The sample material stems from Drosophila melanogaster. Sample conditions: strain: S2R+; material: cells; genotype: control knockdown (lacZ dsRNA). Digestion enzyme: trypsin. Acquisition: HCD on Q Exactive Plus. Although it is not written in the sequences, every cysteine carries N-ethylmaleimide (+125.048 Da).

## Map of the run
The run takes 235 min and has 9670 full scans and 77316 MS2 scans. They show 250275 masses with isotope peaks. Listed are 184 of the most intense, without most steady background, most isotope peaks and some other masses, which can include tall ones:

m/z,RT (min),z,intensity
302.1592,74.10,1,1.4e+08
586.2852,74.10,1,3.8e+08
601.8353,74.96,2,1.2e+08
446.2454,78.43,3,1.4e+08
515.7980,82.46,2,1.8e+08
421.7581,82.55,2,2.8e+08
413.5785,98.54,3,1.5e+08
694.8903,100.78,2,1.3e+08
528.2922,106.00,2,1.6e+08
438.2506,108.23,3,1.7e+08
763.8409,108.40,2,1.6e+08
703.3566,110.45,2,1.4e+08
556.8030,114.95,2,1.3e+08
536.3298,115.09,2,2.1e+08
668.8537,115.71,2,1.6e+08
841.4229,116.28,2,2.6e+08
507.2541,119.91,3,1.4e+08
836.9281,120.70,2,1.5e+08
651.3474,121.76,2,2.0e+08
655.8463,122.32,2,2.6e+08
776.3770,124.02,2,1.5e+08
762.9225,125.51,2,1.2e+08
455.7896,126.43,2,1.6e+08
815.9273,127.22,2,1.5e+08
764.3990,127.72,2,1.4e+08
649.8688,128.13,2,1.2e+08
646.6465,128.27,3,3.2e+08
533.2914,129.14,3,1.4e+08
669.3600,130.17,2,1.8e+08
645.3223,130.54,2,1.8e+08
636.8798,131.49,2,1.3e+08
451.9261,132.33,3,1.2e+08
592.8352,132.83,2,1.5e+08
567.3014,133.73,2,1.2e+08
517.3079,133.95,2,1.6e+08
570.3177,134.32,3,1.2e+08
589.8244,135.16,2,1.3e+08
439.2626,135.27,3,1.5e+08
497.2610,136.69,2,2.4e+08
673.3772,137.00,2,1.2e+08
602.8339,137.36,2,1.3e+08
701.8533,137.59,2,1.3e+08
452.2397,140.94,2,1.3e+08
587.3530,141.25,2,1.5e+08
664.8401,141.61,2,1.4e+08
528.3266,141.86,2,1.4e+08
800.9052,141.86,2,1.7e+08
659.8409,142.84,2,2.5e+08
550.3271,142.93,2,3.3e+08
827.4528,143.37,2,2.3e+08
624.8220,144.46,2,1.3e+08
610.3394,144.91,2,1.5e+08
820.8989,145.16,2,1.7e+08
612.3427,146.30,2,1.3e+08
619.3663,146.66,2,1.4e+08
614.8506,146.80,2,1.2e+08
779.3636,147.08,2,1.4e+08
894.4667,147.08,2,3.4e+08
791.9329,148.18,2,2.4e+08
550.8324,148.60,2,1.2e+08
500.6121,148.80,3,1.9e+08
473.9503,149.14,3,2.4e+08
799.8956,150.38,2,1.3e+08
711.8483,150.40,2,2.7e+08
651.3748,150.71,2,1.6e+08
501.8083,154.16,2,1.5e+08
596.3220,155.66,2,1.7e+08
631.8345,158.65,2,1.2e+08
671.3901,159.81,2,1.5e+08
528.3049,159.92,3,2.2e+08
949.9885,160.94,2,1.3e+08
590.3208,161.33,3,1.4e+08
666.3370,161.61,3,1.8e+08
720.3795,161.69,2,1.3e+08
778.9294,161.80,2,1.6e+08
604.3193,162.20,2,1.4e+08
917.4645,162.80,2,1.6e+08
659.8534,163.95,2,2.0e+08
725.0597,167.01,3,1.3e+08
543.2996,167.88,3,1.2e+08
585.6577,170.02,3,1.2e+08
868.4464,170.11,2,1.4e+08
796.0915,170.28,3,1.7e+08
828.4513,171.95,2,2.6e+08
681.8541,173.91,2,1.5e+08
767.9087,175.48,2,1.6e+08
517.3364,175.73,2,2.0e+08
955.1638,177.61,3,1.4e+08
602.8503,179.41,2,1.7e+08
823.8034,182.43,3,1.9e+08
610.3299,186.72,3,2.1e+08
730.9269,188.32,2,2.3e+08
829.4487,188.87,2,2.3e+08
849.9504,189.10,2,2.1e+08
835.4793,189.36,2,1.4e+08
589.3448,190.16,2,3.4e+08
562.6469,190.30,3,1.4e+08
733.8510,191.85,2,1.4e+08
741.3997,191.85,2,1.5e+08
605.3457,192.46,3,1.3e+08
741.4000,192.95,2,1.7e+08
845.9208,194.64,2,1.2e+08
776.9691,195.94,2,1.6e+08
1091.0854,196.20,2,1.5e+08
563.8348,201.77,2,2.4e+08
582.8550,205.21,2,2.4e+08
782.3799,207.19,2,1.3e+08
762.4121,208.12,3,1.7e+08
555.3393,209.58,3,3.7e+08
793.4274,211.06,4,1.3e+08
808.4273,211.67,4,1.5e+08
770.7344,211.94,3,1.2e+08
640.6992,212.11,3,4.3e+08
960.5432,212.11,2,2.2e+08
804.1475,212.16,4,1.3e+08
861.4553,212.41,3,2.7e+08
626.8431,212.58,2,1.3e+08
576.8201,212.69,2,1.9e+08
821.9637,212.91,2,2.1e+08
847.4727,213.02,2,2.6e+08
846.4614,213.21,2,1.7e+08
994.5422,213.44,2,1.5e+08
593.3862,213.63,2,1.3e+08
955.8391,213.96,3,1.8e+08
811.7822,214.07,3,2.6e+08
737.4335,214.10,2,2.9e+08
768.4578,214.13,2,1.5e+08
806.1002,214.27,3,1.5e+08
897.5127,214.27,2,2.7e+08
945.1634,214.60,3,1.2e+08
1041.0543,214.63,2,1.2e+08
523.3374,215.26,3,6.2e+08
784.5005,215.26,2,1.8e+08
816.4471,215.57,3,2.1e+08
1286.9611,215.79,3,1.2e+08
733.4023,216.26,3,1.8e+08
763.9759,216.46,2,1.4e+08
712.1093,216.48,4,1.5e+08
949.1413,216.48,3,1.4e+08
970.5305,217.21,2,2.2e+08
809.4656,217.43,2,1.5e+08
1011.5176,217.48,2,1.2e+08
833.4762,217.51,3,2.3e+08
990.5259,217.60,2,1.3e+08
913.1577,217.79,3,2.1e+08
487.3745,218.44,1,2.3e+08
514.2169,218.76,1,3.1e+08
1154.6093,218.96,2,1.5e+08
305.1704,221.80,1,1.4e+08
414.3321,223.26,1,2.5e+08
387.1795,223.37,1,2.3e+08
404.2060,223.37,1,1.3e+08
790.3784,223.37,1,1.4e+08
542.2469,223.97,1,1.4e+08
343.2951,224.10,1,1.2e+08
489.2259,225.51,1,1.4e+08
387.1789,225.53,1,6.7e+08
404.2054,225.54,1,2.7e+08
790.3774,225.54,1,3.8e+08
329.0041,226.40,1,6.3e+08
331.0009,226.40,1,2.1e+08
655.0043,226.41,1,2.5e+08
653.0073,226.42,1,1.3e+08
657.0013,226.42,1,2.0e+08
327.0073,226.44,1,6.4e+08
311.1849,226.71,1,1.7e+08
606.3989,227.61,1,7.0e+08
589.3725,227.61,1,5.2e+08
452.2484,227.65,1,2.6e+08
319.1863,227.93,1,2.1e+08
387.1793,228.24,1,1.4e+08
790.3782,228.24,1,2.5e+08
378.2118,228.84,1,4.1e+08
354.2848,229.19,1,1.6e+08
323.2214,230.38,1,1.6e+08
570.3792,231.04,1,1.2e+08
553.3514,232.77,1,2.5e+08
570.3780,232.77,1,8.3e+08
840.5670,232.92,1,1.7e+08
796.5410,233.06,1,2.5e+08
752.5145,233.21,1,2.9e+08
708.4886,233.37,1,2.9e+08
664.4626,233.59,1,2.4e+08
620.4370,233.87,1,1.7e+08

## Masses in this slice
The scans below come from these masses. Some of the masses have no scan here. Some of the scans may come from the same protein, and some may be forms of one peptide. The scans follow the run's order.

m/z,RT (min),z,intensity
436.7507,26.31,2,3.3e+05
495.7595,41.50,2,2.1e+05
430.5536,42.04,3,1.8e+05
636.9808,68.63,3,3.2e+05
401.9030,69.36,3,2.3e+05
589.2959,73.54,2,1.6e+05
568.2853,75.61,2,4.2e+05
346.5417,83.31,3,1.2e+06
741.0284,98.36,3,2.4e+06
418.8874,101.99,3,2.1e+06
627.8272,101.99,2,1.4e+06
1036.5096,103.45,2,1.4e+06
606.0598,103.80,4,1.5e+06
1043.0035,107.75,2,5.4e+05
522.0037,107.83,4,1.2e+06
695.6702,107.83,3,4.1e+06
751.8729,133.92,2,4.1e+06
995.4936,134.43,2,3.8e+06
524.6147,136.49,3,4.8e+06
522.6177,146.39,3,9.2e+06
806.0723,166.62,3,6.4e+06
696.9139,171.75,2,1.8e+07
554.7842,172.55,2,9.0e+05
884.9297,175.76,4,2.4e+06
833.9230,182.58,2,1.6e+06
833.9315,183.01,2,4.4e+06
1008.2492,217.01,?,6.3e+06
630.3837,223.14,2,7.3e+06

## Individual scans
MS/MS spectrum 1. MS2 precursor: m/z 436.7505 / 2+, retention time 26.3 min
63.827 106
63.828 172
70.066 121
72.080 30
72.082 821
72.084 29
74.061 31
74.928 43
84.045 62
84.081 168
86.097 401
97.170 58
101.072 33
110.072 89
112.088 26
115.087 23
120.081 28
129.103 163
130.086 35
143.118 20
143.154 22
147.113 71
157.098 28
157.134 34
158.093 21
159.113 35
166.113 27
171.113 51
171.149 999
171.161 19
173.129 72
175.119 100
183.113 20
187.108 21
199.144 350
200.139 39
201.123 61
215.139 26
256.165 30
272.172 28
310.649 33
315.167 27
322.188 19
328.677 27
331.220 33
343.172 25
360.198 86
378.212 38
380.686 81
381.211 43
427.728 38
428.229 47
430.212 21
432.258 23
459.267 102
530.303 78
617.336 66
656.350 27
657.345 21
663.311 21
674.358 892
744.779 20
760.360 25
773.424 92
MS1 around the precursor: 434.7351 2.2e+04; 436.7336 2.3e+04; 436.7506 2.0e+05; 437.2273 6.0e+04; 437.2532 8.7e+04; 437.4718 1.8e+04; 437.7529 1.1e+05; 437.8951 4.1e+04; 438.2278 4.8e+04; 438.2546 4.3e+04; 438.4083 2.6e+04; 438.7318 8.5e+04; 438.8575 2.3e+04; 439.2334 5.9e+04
Peak annotations: 175.119 y1 +R, 360.198 y3 +GQ, 459.267 y4 +V, 530.303 y5 +A, 617.336 y6 +S, 674.358 y7 +G, 773.424 y8 +V, 199.144 b2 +VV, 256.165 b3 +G, 158.093 y1-NH3, 343.172 y3-NH3, 656.350 y7-H2O, 328.677 y7-H2O++, 378.212 y8-H2O++, 171.149 a2, 129.103 int VG-CO, 143.118 int AV-CO, 157.098 int VG, 171.113 int AV, 315.167 int VGSA, 72.082 imm(V), 84.045 imm(Q-NH3), 101.072 imm(Q), 112.088 imm(R-NH3)
Peptide: VVGSAVGQR [near certain]
From: GH15225p (Ulp1, Q9VWK5)

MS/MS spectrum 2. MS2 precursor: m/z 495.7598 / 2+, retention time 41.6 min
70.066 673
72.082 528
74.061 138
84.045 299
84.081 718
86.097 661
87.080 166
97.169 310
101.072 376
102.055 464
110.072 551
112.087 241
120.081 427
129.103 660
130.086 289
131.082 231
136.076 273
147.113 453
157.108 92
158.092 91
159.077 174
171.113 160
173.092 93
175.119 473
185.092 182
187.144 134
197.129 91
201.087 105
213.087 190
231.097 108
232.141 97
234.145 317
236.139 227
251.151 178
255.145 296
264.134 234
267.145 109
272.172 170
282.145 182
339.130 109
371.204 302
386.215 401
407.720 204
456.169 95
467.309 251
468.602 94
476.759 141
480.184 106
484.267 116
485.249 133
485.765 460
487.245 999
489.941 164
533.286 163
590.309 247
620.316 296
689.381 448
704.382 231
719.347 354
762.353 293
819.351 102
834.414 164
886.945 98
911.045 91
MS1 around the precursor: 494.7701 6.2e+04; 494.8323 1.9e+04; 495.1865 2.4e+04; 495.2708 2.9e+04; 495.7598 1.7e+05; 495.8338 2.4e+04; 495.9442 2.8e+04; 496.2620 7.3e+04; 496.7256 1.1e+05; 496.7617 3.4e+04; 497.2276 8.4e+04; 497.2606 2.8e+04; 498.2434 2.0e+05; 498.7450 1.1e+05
Peak annotations: 175.119 y1 +R, 272.172 y2 +P, 620.316 y5 +NSF, 834.414 y7 +VD, 371.204 b3 +RVD, 485.249 b4 +N, 719.347 b6 +SF, 157.108 y1-H2O, 158.092 y1-NH3, 255.145 y2-NH3, 487.245 parent-NH3++, 70.066 imm(P), 72.082 imm(V), 112.087 imm(R-NH3), 120.081 imm(F)
Peptide: RVDNSFPR [near certain]
From: GH15225p (Ulp1, Q9VWK5)

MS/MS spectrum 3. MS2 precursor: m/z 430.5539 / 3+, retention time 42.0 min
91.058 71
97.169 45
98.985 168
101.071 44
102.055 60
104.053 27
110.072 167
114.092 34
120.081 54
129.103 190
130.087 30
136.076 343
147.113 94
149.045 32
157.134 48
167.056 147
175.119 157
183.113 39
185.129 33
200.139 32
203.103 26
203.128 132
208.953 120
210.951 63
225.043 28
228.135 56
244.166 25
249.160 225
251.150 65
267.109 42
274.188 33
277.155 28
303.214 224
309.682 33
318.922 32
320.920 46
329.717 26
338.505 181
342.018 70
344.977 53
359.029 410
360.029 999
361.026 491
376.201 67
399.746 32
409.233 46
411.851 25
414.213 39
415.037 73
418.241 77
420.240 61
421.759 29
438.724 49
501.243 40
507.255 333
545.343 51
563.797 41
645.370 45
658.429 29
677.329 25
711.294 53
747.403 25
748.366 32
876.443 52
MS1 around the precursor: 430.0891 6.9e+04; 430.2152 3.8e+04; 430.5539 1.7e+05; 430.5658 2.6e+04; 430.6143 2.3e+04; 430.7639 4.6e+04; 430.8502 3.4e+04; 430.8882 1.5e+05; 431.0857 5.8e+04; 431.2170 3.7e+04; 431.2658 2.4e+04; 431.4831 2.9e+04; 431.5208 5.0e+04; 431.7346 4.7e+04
Peak annotations: 175.119 y1 +R, 303.214 y2 +K, 418.241 y3 +D, 309.682 y5++ +SL, 747.403 y6 +E, 876.443 y7 +E, 438.724 y7++, 507.255 y8++ +H, 338.505 y8+++, 563.797 y9++ +L, 376.201 y9+++, 277.155 b2 +YL, 414.213 b3 +H, 249.160 a2, 102.055 imm(E), 110.072 imm(H), 136.076 imm(Y)
Peptide: YLHEESLDKR [near certain]
From: GH15225p (Ulp1, Q9VWK5)

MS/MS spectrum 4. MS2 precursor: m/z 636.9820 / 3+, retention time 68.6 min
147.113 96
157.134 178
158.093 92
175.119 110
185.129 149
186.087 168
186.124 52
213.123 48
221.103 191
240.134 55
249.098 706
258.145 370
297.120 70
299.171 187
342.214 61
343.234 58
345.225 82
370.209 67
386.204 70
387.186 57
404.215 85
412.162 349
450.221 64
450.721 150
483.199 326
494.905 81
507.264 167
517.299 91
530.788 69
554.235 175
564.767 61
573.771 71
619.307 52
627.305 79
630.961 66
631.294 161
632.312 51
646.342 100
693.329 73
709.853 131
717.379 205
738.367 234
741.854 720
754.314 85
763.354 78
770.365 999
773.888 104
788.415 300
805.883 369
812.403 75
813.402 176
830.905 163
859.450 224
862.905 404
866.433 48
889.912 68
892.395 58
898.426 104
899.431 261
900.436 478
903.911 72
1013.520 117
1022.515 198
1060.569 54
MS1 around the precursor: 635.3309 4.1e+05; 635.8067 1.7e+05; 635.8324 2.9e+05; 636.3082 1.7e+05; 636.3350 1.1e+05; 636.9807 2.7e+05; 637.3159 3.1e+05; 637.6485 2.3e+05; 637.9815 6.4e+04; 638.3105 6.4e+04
Peak annotations: 175.119 y1 +R, 345.225 y3 +AV, 693.329 y12++, 741.854 y13++ +P, 770.365 y14++ +G, 805.883 y15++ +A, 862.905 y16++ +N, 898.426 y17++ +A, 185.129 b2 +LA, 299.171 b3 +N, 370.209 b4 +A, 158.093 y1-NH3, 709.853 y13-CH4SO++, 738.367 y14-CH4SO++, 773.888 y15-CH4SO++, 830.905 y16-CH4SO++, 889.912 y17-NH3++, 157.134 a2, 342.214 a4
Peptide: LANAGPSSRPM[+15.9949]TYSDAVR [very likely]
From: GH15225p (Ulp1, Q9VWK5)

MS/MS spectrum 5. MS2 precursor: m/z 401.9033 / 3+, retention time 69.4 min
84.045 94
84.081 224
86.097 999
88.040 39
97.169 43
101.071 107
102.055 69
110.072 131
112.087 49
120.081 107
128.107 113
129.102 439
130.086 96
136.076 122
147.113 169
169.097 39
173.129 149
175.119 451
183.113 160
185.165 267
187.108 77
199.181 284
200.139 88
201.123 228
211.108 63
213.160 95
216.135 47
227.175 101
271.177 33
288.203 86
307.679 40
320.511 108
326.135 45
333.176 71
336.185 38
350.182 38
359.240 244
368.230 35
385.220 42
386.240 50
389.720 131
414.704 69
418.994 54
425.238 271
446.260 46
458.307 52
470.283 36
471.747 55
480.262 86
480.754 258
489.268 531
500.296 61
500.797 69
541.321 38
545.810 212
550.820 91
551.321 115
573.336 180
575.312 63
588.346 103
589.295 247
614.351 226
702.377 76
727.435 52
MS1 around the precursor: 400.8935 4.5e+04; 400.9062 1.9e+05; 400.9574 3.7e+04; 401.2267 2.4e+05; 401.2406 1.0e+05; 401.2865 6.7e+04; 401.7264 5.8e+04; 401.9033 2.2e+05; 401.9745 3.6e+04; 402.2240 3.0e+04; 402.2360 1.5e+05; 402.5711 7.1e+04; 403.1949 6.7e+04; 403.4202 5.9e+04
Peak annotations: 175.119 y1 +R, 389.720 y7++, 425.238 y8++ +A, 489.268 y9++ +Q, 545.810 y10++ +L, 227.175 b2 +LL, 470.283 y4-NH3, 541.321 y5-NH3, 480.754 y9-NH3++, 199.181 a2, 84.045 imm(Q-NH3), 86.097 imm(L/I), 101.071 imm(Q), 112.087 imm(R-NH3), 136.076 imm(Y)
Peptide: LLQAGYAGVRR [very likely]
From: GH15225p (Ulp1, Q9VWK5)

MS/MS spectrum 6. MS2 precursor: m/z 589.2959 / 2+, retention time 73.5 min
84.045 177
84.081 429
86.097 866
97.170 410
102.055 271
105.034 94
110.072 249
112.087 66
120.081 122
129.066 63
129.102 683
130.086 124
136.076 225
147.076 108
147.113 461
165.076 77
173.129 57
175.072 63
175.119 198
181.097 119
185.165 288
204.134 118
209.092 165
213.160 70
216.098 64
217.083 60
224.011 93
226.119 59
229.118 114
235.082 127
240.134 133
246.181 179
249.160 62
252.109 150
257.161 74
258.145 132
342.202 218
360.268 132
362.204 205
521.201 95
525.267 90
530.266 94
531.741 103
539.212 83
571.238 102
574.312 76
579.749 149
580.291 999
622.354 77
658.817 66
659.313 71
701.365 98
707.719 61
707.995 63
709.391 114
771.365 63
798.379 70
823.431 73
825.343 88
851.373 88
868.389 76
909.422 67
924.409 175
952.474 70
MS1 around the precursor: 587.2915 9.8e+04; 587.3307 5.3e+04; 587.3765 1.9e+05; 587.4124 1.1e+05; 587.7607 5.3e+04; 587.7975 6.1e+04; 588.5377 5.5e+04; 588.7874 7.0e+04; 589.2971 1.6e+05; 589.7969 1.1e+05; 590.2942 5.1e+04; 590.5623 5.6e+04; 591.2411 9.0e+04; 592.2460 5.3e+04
Peak annotations: 147.113 y1 +K, 362.204 y3 +SQ, 622.354 y5 +FL, 709.391 y6 +S, 823.431 y7 +N, 952.474 y8 +E, 525.267 y9++ +P, 226.119 b2 +QP, 129.102 y1-H2O, 130.086 y1-NH3, 257.161 y2-H2O, 258.145 y2-NH3, 209.092 b2-NH3, 539.212 b5-NH3, 798.379 b7-H2O, 580.291 parent-H2O++, 84.045 imm(E-H2O), 84.081 imm(K-NH3), 86.097 imm(L/I), 102.055 imm(E), 120.081 imm(F)
Peptide: QPENSFLSQK [near certain]
From: GH15225p (Ulp1, Q9VWK5)

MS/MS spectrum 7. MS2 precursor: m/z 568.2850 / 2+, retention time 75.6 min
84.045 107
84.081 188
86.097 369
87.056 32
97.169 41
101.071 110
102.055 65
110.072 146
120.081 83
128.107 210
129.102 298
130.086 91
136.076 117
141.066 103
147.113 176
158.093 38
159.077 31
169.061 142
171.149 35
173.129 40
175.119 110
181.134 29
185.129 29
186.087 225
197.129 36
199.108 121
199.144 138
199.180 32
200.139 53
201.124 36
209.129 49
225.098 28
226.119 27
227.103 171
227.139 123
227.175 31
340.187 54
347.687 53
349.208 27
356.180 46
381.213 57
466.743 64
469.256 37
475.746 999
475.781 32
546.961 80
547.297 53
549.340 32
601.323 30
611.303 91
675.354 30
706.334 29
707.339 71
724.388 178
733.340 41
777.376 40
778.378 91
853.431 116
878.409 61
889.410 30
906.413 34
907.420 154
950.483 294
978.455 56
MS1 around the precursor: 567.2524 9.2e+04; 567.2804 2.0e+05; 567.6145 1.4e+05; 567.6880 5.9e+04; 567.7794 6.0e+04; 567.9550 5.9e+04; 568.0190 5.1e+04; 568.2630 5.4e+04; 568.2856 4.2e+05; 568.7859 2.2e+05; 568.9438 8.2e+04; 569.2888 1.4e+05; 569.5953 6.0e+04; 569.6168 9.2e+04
Peak annotations: 147.113 y1 +K, 381.213 y3 +YA, 611.303 y5 +TE, 724.388 y6 +L, 853.431 y7 +E, 950.483 y8 +P, 475.746 y8++, 186.087 b2 +AN, 129.102 y1-H2O, 130.086 y1-NH3, 200.139 y2-H2O, 201.124 y2-NH3, 466.743 y8-H2O++, 169.061 b2-NH3, 158.093 a2, 199.108 int PE-CO, 227.103 int PE, 340.187 int PEL, 733.340 int PELTEY, 84.045 imm(E-H2O), 84.081 imm(K-NH3), 86.097 imm(L/I), 87.056 imm(N), 102.055 imm(E), 136.076 imm(Y)
Peptide: ANPELTEYAK [near certain]
From: GH15225p (Ulp1, Q9VWK5)

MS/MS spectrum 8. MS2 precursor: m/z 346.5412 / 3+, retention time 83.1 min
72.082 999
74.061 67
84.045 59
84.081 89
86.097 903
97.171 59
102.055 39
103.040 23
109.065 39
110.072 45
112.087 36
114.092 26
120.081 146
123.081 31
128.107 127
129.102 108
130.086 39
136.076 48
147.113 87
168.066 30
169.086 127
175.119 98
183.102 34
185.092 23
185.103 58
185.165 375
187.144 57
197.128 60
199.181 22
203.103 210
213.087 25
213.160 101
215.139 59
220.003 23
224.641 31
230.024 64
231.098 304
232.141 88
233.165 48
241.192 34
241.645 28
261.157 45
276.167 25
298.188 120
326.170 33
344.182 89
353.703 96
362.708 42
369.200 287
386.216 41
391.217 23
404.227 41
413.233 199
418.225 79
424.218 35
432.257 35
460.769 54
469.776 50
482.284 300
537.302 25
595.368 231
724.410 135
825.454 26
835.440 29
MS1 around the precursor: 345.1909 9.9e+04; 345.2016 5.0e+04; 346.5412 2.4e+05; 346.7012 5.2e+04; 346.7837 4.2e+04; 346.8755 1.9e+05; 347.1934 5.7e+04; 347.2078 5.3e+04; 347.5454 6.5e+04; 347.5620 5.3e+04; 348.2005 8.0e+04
Peak annotations: 175.119 y1 +R, 232.141 y2 +G, 369.200 y3 +H, 185.103 y3++, 482.284 y4 +I, 241.645 y4++, 595.368 y5 +I, 298.188 y5++, 724.410 y6 +E, 362.708 y6++, 825.454 y7 +T, 413.233 y7++, 469.776 y8++ +L, 213.160 b2 +VL, 432.257 b8++, 353.703 y6-H2O++, 404.227 y7-H2O++, 460.769 y8-H2O++, 185.165 a2, 187.144 int LT-CO, 197.128 int LT-H2O, 203.103 int TE-CO, 213.087 int TE-H2O, 215.139 int LT, 231.098 int TE, 326.170 int LTE-H2O, 344.182 int LTE, 72.082 imm(V), 74.061 imm(T), 84.045 imm(E-H2O), 86.097 imm(L/I), 102.055 imm(E), 110.072 imm(H), 112.087 imm(R-NH3)
Peptide: VLTEIIHGR [near certain]
From: GH15225p (Ulp1, Q9VWK5)

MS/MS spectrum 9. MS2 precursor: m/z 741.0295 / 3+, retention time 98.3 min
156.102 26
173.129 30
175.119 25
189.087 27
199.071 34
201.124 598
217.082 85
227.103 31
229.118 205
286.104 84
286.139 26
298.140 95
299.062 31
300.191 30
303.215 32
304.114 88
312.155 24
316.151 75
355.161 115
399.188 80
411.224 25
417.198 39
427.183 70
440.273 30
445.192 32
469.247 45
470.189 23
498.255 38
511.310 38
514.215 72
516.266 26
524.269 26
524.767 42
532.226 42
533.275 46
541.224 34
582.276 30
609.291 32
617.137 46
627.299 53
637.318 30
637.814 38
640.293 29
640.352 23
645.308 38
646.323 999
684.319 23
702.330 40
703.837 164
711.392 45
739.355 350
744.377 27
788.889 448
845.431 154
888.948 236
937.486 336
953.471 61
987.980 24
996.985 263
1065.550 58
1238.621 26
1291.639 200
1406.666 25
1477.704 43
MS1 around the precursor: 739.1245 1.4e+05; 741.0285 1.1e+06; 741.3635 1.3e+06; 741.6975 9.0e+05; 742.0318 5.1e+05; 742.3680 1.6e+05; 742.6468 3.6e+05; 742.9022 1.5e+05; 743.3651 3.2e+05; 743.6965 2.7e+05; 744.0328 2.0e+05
Peak annotations: 303.215 y2 +RK, 440.273 y3 +H, 511.310 y4 +A, 640.352 y5 +E, 711.392 y6 +A, 937.486 y8 +PE, 469.247 y8++, 1065.550 y9 +Q, 533.275 y9++, 1291.639 y11 +PE, 646.323 y11++, 1406.666 y12 +D, 703.837 y12++, 1477.704 y13 +A, 739.355 y13++, 788.889 y14++ +V, 845.431 y15++ +L, 888.948 y16++ +S, 953.471 y17++ +E, 996.985 y18++ +S, 229.118 b2 +DI, 316.151 b3 +S, 445.192 b4 +E, 532.226 b5 +S, 645.308 b6 +L, 744.377 b7 +V, 524.269 y9-H2O++, 524.767 y9-NH3++, 637.318 y11-H2O++, 637.814 y11-NH3++, 987.980 y18-H2O++, 298.140 b3-H2O, 427.183 b4-H2O, 514.215 b5-H2O, 627.299 b6-H2O, 201.124 a2, 417.198 a4, 189.087 int SE-CO, 199.071 int SE-H2O, 217.082 int SE, 227.103 int PE, 286.104 int SES-H2O, 286.139 int VAD, 300.191 int SLV, 304.114 int SES, 355.161 int PEQ, 470.189 int DPEQ
Peptide: DISESLVADPEQPEAEAHRK [near certain]
From: GH15225p (Ulp1, Q9VWK5)

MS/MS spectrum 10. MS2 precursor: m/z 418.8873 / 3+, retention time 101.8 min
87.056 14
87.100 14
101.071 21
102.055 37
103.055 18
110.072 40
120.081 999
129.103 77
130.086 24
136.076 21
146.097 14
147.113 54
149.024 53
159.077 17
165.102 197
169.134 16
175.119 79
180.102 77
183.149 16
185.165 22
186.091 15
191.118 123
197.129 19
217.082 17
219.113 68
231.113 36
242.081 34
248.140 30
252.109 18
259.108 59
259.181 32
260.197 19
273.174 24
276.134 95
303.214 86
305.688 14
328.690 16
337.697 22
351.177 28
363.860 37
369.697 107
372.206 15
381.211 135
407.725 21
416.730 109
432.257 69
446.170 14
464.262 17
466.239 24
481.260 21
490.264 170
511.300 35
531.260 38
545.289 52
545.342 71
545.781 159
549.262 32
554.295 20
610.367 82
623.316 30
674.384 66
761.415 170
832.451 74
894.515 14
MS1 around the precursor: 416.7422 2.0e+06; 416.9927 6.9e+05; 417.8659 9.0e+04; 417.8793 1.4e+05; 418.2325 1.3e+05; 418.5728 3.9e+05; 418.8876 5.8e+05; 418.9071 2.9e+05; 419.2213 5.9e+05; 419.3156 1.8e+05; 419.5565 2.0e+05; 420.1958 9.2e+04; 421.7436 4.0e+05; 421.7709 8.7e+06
Peak annotations: 175.119 y1 +R, 303.214 y2 +K, 432.257 y3 +E, 545.342 y4 +I, 273.174 y4++, 674.384 y5 +E, 337.697 y5++, 761.415 y6 +S, 381.211 y6++, 832.451 y7 +A, 416.730 y7++, 490.264 y8++ +F, 554.295 y9++ +Q, 276.134 b2 +FQ, 328.690 y5-H2O++, 372.206 y6-H2O++, 407.725 y7-H2O++, 481.260 y8-H2O++, 545.289 y9-H2O++, 545.781 y9-NH3++, 259.108 b2-NH3, 248.140 a2, 159.077 int AS, 191.118 int FA-CO, 217.082 int SE, 219.113 int FA, 101.071 imm(Q), 102.055 imm(E), 120.081 imm(F)
Peptide: FQFASEIEKR [near certain]
From: GH15225p (Ulp1, Q9VWK5)
Further peaks fit a co-eluting peptide: IM[+15.9949]VNGIVNHIK, charge 3, m/z 418.57; its peaks: 147.113 y1, 260.197 y2, 511.300 y4, 531.260 b5, 610.367 y5, 894.515 y8

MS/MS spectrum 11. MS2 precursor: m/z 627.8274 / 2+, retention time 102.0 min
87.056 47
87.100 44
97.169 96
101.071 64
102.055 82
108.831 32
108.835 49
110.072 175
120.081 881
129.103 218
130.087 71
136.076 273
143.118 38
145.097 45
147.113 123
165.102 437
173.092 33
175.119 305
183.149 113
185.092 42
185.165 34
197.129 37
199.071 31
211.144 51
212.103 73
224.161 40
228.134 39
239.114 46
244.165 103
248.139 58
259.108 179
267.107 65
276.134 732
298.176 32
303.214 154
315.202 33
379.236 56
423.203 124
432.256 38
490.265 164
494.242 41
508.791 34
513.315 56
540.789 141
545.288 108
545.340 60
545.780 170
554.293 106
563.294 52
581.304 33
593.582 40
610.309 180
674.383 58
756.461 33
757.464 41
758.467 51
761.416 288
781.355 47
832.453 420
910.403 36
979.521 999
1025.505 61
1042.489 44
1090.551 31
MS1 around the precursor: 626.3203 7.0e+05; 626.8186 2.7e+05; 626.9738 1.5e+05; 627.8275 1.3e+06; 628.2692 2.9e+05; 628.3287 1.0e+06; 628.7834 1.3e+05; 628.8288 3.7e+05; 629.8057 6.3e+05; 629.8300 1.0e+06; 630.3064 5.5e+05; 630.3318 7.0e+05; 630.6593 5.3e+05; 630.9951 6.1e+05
The same neutral mass as scan 10, in a different charge state and at about the same time. The peaks in common include that scan's y2, y3, y4, y5, y6, y7, y8++ and y9++.
Peak annotations: 175.119 y1 +R, 303.214 y2 +K, 432.256 y3 +E, 545.340 y4 +I, 674.383 y5 +E, 761.416 y6 +S, 832.453 y7 +A, 979.521 y8 +F, 490.265 y8++, 554.293 y9++ +Q, 276.134 b2 +FQ, 423.203 b3 +F, 494.242 b4 +A, 1090.551 y9-NH3, 545.288 y9-H2O++, 545.780 y9-NH3++, 259.108 b2-NH3, 248.139 a2, 101.071 imm(Q), 102.055 imm(E), 120.081 imm(F)
Peptide: FQFASEIEKR [near certain]
From: GH15225p (Ulp1, Q9VWK5)

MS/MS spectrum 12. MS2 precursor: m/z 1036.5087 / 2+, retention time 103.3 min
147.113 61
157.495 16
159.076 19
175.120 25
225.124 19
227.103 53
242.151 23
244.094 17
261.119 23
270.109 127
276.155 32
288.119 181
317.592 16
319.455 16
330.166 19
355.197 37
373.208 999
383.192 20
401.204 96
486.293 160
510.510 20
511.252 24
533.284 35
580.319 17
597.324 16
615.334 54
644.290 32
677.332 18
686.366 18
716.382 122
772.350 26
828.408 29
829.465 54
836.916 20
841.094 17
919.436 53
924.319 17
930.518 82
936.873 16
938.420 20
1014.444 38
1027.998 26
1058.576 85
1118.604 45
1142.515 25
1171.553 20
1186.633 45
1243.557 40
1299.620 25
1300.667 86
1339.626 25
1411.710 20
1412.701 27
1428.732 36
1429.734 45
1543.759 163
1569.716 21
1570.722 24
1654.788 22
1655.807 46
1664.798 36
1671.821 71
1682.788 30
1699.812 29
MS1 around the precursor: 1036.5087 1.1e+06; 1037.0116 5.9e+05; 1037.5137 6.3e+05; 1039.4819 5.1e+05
Peak annotations: 147.113 y1 +K, 276.155 y2 +E, 373.208 y3 +P, 486.293 y4 +I, 615.334 y5 +E, 716.382 y6 +T, 829.465 y7 +L, 930.518 y8 +T, 1058.576 y9 +Q, 1186.633 y10 +Q, 1300.667 y11 +N, 1428.732 y12 +Q, 1543.759 y13 +D, 1671.821 y14 +Q, 159.076 b2 +AS, 288.119 b3 +E, 401.204 b4 +I, 644.290 b6 +QD, 772.350 b7 +Q, 1014.444 b9 +NQ, 1142.515 b10 +Q, 1243.557 b11 +T, 1699.812 b15, 355.197 y3-H2O, 597.324 y5-H2O, 1411.710 y12-NH3, 1654.788 y14-NH3, 270.109 b3-H2O, 383.192 b4-H2O, 511.252 b5-H2O, 1569.716 b14-NH3, 1682.788 b15-NH3, 1027.998 parent-NH3++, 227.103 int PE, 242.151 int IQ, 244.094 int QD, 330.166 int SEI, 1412.701 y12-NH3 isotope, 1429.734 y12 isotope, 1570.722 b14-NH3 isotope
Peptide: ASEIQDQNQQTLTEIPEK [near certain]
From: GH15225p (Ulp1, Q9VWK5)

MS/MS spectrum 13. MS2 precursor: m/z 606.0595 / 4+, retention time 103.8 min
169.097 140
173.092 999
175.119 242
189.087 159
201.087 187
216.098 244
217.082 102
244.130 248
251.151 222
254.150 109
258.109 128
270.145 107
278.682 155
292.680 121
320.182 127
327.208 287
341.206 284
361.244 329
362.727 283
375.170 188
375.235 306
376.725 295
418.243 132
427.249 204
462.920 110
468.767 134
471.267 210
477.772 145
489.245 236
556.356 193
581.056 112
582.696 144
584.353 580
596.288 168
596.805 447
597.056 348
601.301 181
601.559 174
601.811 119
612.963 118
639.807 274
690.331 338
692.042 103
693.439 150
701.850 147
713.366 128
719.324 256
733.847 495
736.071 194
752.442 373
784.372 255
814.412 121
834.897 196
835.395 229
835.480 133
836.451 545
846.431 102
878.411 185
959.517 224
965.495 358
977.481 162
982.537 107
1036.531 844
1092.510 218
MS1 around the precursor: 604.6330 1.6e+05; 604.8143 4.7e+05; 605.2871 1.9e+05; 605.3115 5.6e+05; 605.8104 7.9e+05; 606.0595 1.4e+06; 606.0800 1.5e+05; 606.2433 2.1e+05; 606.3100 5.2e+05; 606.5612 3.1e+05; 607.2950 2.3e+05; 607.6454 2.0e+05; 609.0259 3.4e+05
Peak annotations: no ion series assigned
Peptide: no reliable match
A peptide near this m/z would explain some peaks: TAAENDFVTLK, charge 2, m/z 604.81; its peaks: 173.092 b2, 244.130 b3, 361.244 y3, 836.451 y7, 965.495 y8, 1036.531 y9

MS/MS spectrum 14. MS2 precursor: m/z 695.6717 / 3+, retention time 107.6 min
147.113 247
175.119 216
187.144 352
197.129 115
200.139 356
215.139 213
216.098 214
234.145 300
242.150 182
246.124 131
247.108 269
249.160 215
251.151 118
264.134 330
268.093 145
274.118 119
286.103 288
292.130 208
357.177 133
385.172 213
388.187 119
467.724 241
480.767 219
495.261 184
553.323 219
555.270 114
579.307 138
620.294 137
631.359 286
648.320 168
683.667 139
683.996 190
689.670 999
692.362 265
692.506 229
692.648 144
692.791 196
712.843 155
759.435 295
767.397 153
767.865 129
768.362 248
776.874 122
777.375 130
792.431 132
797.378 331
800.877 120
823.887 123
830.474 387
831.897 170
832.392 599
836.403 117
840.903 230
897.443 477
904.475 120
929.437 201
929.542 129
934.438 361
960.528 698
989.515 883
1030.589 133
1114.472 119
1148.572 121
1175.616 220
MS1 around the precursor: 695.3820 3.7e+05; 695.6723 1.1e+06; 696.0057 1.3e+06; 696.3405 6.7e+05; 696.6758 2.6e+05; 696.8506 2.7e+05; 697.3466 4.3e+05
Peak annotations: 147.113 y1 +K, 234.145 y2 +S, 797.378 y7, 934.438 y8 +H, 467.724 y8++, 1148.572 y10 +TI, 648.320 y11++ +F, 712.843 y12++ +E, 776.874 y13++ +Q, 840.903 y14++ +Q, 897.443 y15++ +I, 292.130 b2 +QY, 767.865 y13-H2O++, 768.362 y13-NH3++, 831.897 y14-H2O++, 832.392 y14-NH3++, 274.118 b2-H2O, 388.187 b3-NH3, 800.877 b13-NH3++, 264.134 a2, 689.670 parent-H2O+++, 777.375 y13++ isotope
Peptide: QYIQQEFTIHSNQAYSK [near certain]
From: GH15225p (Ulp1, Q9VWK5)

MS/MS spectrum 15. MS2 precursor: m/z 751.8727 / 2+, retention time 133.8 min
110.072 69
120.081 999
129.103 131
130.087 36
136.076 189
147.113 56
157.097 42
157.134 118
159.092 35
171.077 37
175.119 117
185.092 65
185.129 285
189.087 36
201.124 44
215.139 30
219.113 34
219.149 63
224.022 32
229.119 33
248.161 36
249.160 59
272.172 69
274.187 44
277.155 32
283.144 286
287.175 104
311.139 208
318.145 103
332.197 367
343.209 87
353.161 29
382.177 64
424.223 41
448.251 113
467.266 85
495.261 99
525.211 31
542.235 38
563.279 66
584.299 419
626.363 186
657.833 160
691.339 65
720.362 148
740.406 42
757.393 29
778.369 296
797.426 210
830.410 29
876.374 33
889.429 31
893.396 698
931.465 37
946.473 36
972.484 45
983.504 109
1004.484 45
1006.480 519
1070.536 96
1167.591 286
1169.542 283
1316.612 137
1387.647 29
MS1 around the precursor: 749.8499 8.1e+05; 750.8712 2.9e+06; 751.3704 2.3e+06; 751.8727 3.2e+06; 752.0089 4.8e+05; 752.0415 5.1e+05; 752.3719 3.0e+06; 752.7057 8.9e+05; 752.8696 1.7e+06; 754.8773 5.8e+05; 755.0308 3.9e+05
Peak annotations: 175.119 y1 +R, 272.172 y2 +P, 343.209 y3 +A, 626.363 y6 +PSV, 740.406 y7 +N, 797.426 y8 +G, 983.504 y9 +W, 1070.536 y10 +S, 1167.591 y11 +P, 584.299 y11++, 657.833 y12++ +F, 189.087 b2 +ST, 171.077 b2-H2O, 318.145 b3-H2O, 542.235 int PSWGN, 120.081 imm(F), 159.092 imm(W)
Peptide: STFPSWGNPSVAPR [near certain]
From: GH15225p (Ulp1, Q9VWK5)

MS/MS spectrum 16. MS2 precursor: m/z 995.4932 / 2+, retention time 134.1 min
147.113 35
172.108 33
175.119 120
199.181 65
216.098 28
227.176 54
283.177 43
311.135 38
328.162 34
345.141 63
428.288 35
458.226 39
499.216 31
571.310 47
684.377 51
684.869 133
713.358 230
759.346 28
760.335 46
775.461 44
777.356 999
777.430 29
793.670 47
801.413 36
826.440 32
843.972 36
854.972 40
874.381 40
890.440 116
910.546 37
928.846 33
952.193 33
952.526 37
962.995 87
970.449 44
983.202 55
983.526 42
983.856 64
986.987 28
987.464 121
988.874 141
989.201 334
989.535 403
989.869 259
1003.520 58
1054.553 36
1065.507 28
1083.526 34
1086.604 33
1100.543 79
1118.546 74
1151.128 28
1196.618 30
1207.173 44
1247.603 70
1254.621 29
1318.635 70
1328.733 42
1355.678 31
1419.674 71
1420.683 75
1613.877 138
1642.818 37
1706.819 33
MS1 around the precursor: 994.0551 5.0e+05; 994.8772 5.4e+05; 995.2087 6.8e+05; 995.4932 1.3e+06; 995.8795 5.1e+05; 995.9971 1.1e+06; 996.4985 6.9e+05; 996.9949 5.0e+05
Peak annotations: 147.113 y1 +K, 777.356 y7, 890.440 y8 +I, 1003.520 y9 +L, 1118.546 y10 +D, 1247.603 y11 +E, 1318.635 y12 +A, 1419.674 y13 +T, 227.176 b2 +LI, 571.310 b5 +TNE, 987.464 b9, 1100.543 b10 +L, 713.358 y7-CH4SO, 759.346 y7-H2O, 760.335 y7-NH3, 826.440 y8-CH4SO, 1054.553 y10-CH4SO, 1355.678 y13-CH4SO, 970.449 b9-NH3, 1083.526 b10-NH3, 1196.618 b11-NH3, 199.181 a2, 986.987 parent-NH3++, 345.141 int TNE, 458.226 int ITNE, 1420.683 y13 isotope
Peptide: LITNETAEDLIPNNSM[+15.9949]AK [near certain]
From: GH15225p (Ulp1, Q9VWK5)

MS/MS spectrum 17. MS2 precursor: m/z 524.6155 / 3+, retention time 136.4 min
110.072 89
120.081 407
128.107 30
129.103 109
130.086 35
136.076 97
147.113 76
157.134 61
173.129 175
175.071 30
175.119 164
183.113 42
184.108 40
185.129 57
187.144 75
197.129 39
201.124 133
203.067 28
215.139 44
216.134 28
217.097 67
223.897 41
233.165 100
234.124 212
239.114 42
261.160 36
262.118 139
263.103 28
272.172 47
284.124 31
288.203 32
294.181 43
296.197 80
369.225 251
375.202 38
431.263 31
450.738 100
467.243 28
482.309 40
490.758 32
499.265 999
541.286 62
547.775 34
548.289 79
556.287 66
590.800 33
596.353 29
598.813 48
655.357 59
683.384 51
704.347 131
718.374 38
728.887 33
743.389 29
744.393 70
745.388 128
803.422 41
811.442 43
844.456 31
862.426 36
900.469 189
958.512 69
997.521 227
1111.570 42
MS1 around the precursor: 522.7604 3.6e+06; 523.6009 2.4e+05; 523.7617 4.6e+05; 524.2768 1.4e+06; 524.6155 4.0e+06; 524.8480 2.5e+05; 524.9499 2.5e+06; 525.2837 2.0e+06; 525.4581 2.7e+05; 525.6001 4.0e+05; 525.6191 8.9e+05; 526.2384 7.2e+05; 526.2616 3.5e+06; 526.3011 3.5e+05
Peak annotations: 175.119 y1 +R, 541.286 y4 +TQH, 704.347 y5 +Y, 803.422 y6 +V, 900.469 y7 +P, 450.738 y7++, 997.521 y8 +P, 499.265 y8++, 1111.570 y9 +N, 556.287 y9++, 201.124 b2 +LS, 547.775 y9-NH3++, 183.113 b2-H2O, 296.197 b3-H2O, 173.129 a2, 197.129 int PV, 233.165 int IF-CO, 261.160 int IF, 294.181 int PPV, 110.072 imm(H), 120.081 imm(F), 136.076 imm(Y)
Peptide: LSIFNPPVYTQHR [near certain]
From: GH15225p (Ulp1, Q9VWK5)
Further peaks fit a co-eluting peptide: NFLTHFQSNLPPR, charge 3, m/z 524.28; its peaks: 262.118 b2, 272.172 y2, 369.225 y3, 375.202 b3, 482.309 y4, 596.353 y5, 683.384 y6, 811.442 y7, 958.512 y8

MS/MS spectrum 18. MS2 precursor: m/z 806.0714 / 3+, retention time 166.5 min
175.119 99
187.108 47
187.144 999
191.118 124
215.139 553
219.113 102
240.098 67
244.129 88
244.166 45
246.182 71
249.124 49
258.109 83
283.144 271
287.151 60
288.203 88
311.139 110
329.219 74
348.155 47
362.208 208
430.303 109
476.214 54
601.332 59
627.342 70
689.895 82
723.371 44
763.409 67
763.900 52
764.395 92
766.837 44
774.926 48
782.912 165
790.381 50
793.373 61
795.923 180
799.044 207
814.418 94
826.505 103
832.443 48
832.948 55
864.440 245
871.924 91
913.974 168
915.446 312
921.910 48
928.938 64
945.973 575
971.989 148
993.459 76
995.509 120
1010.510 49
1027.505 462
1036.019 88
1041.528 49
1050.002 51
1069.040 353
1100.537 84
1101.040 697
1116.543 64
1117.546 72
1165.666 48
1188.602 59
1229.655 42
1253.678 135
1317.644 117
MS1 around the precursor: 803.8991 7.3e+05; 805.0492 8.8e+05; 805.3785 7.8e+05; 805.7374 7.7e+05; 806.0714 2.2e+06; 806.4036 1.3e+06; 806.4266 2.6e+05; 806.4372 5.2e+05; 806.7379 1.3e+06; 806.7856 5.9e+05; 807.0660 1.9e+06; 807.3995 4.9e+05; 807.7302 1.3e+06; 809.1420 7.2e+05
Peak annotations: 246.182 y2 +VK, 430.303 y4 +AL, 826.505 y8, 1165.666 y11 +PNQ, 689.895 y13++ +GR, 763.409 y14++ +M[+15.9949], 864.440 y16++ +DS, 945.973 y17++ +Y, 1027.505 y18++ +Y, 1101.040 y19++ +F, 215.139 b2 +TI, 362.208 b3 +F, 993.459 b17++, 832.443 y16-CH4SO++, 913.974 y17-CH4SO++, 995.509 y18-CH4SO++, 1069.040 y19-CH4SO++, 187.144 a2, 283.144 int FY-CO, 311.139 int FY, 832.948 y16-CH4SO++ isotope
Peptide: TIFYYDSM[+15.9949]GRPNQPALDALVK via the M+1 peak [near certain]
From: GH15225p (Ulp1, Q9VWK5)

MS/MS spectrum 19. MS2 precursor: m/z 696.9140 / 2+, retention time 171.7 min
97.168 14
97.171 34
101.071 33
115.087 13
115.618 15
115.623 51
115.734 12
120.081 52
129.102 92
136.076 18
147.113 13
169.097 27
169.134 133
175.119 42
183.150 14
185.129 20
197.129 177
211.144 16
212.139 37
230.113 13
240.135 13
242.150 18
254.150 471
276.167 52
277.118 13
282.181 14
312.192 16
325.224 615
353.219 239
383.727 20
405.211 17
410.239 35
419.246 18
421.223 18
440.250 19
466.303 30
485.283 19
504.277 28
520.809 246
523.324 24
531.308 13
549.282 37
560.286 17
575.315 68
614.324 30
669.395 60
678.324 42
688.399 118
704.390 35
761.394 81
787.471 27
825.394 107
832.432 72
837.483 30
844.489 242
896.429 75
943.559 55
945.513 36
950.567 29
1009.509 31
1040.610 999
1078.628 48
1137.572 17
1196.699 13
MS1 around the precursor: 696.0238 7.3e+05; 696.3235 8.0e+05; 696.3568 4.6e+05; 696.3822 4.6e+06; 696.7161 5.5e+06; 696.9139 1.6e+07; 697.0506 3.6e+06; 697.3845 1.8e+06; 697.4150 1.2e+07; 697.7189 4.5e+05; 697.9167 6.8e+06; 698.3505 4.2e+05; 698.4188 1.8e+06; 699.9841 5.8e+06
Peak annotations: no ion series assigned
Peptide: unknown
A peptide near this m/z would explain some peaks: KTPLTQPALQLAFEQVM[+15.9949]R, charge 3, m/z 696.38; its peaks: 175.119 y1, 421.223 y3, 549.282 y4, 669.395 b6, 678.324 y5, 825.394 y6, 837.483 b8, 896.429 y7, 950.567 b9, 1009.509 y8, 1078.628 b10, 1137.572 y9

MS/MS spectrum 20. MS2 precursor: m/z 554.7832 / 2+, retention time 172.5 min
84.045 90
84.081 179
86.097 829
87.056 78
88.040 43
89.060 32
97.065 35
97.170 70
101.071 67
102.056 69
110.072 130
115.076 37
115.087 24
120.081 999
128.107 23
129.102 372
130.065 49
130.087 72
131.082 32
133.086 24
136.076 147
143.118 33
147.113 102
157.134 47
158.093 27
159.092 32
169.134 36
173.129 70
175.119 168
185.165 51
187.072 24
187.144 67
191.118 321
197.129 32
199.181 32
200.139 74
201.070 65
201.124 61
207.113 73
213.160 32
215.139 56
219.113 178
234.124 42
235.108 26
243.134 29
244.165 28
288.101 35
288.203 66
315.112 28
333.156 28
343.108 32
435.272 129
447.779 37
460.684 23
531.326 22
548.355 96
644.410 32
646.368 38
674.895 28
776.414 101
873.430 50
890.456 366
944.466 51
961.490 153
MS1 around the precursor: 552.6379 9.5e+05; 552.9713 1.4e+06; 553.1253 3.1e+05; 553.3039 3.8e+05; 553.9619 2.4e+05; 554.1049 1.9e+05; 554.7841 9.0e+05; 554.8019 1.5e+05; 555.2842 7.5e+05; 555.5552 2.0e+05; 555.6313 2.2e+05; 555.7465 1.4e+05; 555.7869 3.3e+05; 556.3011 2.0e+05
Peak annotations: 175.119 y1 +R, 288.203 y2 +L, 435.272 y3 +F, 548.355 y4 +I, 776.414 y5 +C, 890.456 y6 +N, 961.490 y7 +A, 219.113 b2 +FA, 333.156 b3 +N, 158.093 y1-NH3, 531.326 y4-NH3, 873.430 y6-NH3, 944.466 y7-NH3, 191.118 a2, 315.112 int NC-CO, 343.108 int NC, 86.097 imm(L/I), 87.056 imm(N), 120.081 imm(F)
Peptide: FANCIFLR [near certain]
From: GH15225p (Ulp1, Q9VWK5)

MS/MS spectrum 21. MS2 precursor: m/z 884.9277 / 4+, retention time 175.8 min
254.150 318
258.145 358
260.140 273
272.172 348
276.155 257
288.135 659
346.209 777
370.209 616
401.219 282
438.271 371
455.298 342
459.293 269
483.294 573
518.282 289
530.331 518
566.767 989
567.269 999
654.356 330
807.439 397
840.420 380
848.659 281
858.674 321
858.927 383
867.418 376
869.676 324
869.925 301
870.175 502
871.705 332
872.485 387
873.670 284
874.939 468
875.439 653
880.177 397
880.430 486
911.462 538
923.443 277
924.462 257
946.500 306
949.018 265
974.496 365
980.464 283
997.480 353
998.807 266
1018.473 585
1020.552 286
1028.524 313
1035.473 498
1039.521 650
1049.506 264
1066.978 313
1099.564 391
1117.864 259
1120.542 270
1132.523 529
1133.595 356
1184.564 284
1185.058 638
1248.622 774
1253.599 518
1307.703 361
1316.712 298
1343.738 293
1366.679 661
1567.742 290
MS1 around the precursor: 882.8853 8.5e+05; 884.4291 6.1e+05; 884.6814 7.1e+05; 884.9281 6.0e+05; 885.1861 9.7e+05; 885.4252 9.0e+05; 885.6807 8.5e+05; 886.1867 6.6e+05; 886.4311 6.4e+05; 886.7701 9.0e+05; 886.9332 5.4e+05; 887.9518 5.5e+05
Peak annotations: no ion series assigned
Peptide: unknown

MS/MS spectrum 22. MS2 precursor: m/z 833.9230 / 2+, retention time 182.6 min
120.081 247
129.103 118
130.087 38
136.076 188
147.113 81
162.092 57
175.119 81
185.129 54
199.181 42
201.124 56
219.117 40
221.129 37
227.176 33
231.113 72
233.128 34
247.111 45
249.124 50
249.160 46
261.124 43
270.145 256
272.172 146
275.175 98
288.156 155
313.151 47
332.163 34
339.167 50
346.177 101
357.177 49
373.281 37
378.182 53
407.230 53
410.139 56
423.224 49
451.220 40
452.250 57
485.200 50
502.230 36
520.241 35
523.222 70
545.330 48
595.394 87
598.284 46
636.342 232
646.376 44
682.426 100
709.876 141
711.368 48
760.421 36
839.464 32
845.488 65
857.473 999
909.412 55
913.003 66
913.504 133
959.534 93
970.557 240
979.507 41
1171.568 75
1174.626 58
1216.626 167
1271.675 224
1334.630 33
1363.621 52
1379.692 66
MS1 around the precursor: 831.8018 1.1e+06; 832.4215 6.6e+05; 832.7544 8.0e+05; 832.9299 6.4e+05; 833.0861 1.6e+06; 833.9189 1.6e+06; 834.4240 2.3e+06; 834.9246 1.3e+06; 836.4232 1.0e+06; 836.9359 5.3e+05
Peak annotations: 175.119 y1 +R, 272.172 y2 +P, 595.394 y5 +PLL, 682.426 y6 +S, 845.488 y7 +Y, 959.534 y8 +N, 1174.626 y10 +SQ, 1271.675 y11 +P, 636.342 y11++, 709.876 y12++ +F, 249.124 b2 +FT, 231.113 b2-H2O, 378.182 b3-H2O, 221.129 a2, 313.151 int PSQ, 332.163 int FPS, 346.177 int TFP, 120.081 imm(F), 136.076 imm(Y)
Peptide: FTFPSQNYSPLLPR [very likely]
From: GH15225p (Ulp1, Q9VWK5)

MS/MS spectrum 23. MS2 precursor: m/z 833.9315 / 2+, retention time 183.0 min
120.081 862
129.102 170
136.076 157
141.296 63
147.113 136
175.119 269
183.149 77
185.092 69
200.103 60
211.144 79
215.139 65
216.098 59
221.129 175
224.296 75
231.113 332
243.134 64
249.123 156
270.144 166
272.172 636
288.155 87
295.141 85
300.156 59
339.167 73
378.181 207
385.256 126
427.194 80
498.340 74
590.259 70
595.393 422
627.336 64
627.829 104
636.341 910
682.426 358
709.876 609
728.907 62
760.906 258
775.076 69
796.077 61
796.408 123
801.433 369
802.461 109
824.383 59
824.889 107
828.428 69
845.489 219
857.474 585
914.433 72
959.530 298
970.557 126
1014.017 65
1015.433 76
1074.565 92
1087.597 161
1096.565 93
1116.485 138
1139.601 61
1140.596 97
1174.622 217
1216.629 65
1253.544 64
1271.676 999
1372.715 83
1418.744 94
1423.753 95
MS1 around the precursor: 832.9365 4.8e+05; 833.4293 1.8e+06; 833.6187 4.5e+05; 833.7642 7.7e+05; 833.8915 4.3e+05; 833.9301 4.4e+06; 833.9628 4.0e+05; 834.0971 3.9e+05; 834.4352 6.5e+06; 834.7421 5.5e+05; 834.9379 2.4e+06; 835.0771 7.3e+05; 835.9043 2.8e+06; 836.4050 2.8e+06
Same precursor as scan 22 and at about the same time. The peaks in common include scan 22's y5, y6, y7, y8, y10, y11, y11++ and y12++.
Peak annotations: 175.119 y1 +R, 272.172 y2 +P, 385.256 y3 +L, 498.340 y4 +L, 595.393 y5 +P, 682.426 y6 +S, 845.489 y7 +Y, 959.530 y8 +N, 1087.597 y9 +Q, 1174.622 y10 +S, 1271.676 y11 +P, 636.341 y11++, 1418.744 y12 +F, 709.876 y12++, 249.123 b2 +FT, 627.336 y11-H2O++, 627.829 y11-NH3++, 231.113 b2-H2O, 378.181 b3-H2O, 221.129 a2, 183.149 int PL-CO, 185.092 int PS, 211.144 int PL, 216.098 int SQ, 427.194 int PSQN, 590.259 int PSQNY, 120.081 imm(F), 136.076 imm(Y)
Peptide: FTFPSQNYSPLLPR [near certain]
From: GH15225p (Ulp1, Q9VWK5)

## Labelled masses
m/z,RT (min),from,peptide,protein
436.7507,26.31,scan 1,VVGSAVGQR,Ulp1
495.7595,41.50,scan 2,RVDNSFPR,Ulp1
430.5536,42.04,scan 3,YLHEESLDKR,Ulp1
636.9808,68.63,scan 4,LANAGPSSRPM[+15.9949]TYSDAVR,Ulp1
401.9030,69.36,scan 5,LLQAGYAGVRR,Ulp1
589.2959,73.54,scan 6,QPENSFLSQK,Ulp1
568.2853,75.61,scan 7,ANPELTEYAK,Ulp1
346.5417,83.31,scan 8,VLTEIIHGR,Ulp1
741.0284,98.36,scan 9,DISESLVADPEQPEAEAHRK,Ulp1
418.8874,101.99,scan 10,FQFASEIEKR,Ulp1
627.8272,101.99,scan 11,FQFASEIEKR,Ulp1
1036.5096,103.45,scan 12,ASEIQDQNQQTLTEIPEK,Ulp1
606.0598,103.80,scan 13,unknown,-
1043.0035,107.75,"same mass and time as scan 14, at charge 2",QYIQQEFTIHSNQAYSK,Ulp1
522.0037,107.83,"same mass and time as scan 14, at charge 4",QYIQQEFTIHSNQAYSK,Ulp1
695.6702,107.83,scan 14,QYIQQEFTIHSNQAYSK,Ulp1
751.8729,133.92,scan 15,STFPSWGNPSVAPR,Ulp1
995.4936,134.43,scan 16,LITNETAEDLIPNNSM[+15.9949]AK,Ulp1
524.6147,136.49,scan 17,LSIFNPPVYTQHR,Ulp1
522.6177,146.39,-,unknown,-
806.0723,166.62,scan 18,TIFYYDSM[+15.9949]GRPNQPALDALVK via the M+1 peak,Ulp1
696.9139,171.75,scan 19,unknown,-
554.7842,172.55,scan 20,FANCIFLR,Ulp1
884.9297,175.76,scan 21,unknown,-
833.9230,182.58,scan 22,FTFPSQNYSPLLPR,Ulp1
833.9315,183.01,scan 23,FTFPSQNYSPLLPR,Ulp1
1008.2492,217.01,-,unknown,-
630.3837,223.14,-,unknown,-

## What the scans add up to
- Scans 1, 2, 3, 4, 5, 6, 7, 8, 9, 10, 11, 12, 14, 15, 16, 17, 18, 20, 22 and 23: 18 peptides of GH15225p (Ulp1, Q9VWK5). These scans cover residues 31-39, 63-76, 127-140, 321-338, 531-540, 640-656, 762-781, 797-805, 885-894, 909-934, 944-956, 977-994, 1094-1103, 1207-1214, 1370-1380 and 1415-1445 of its 1513 residues.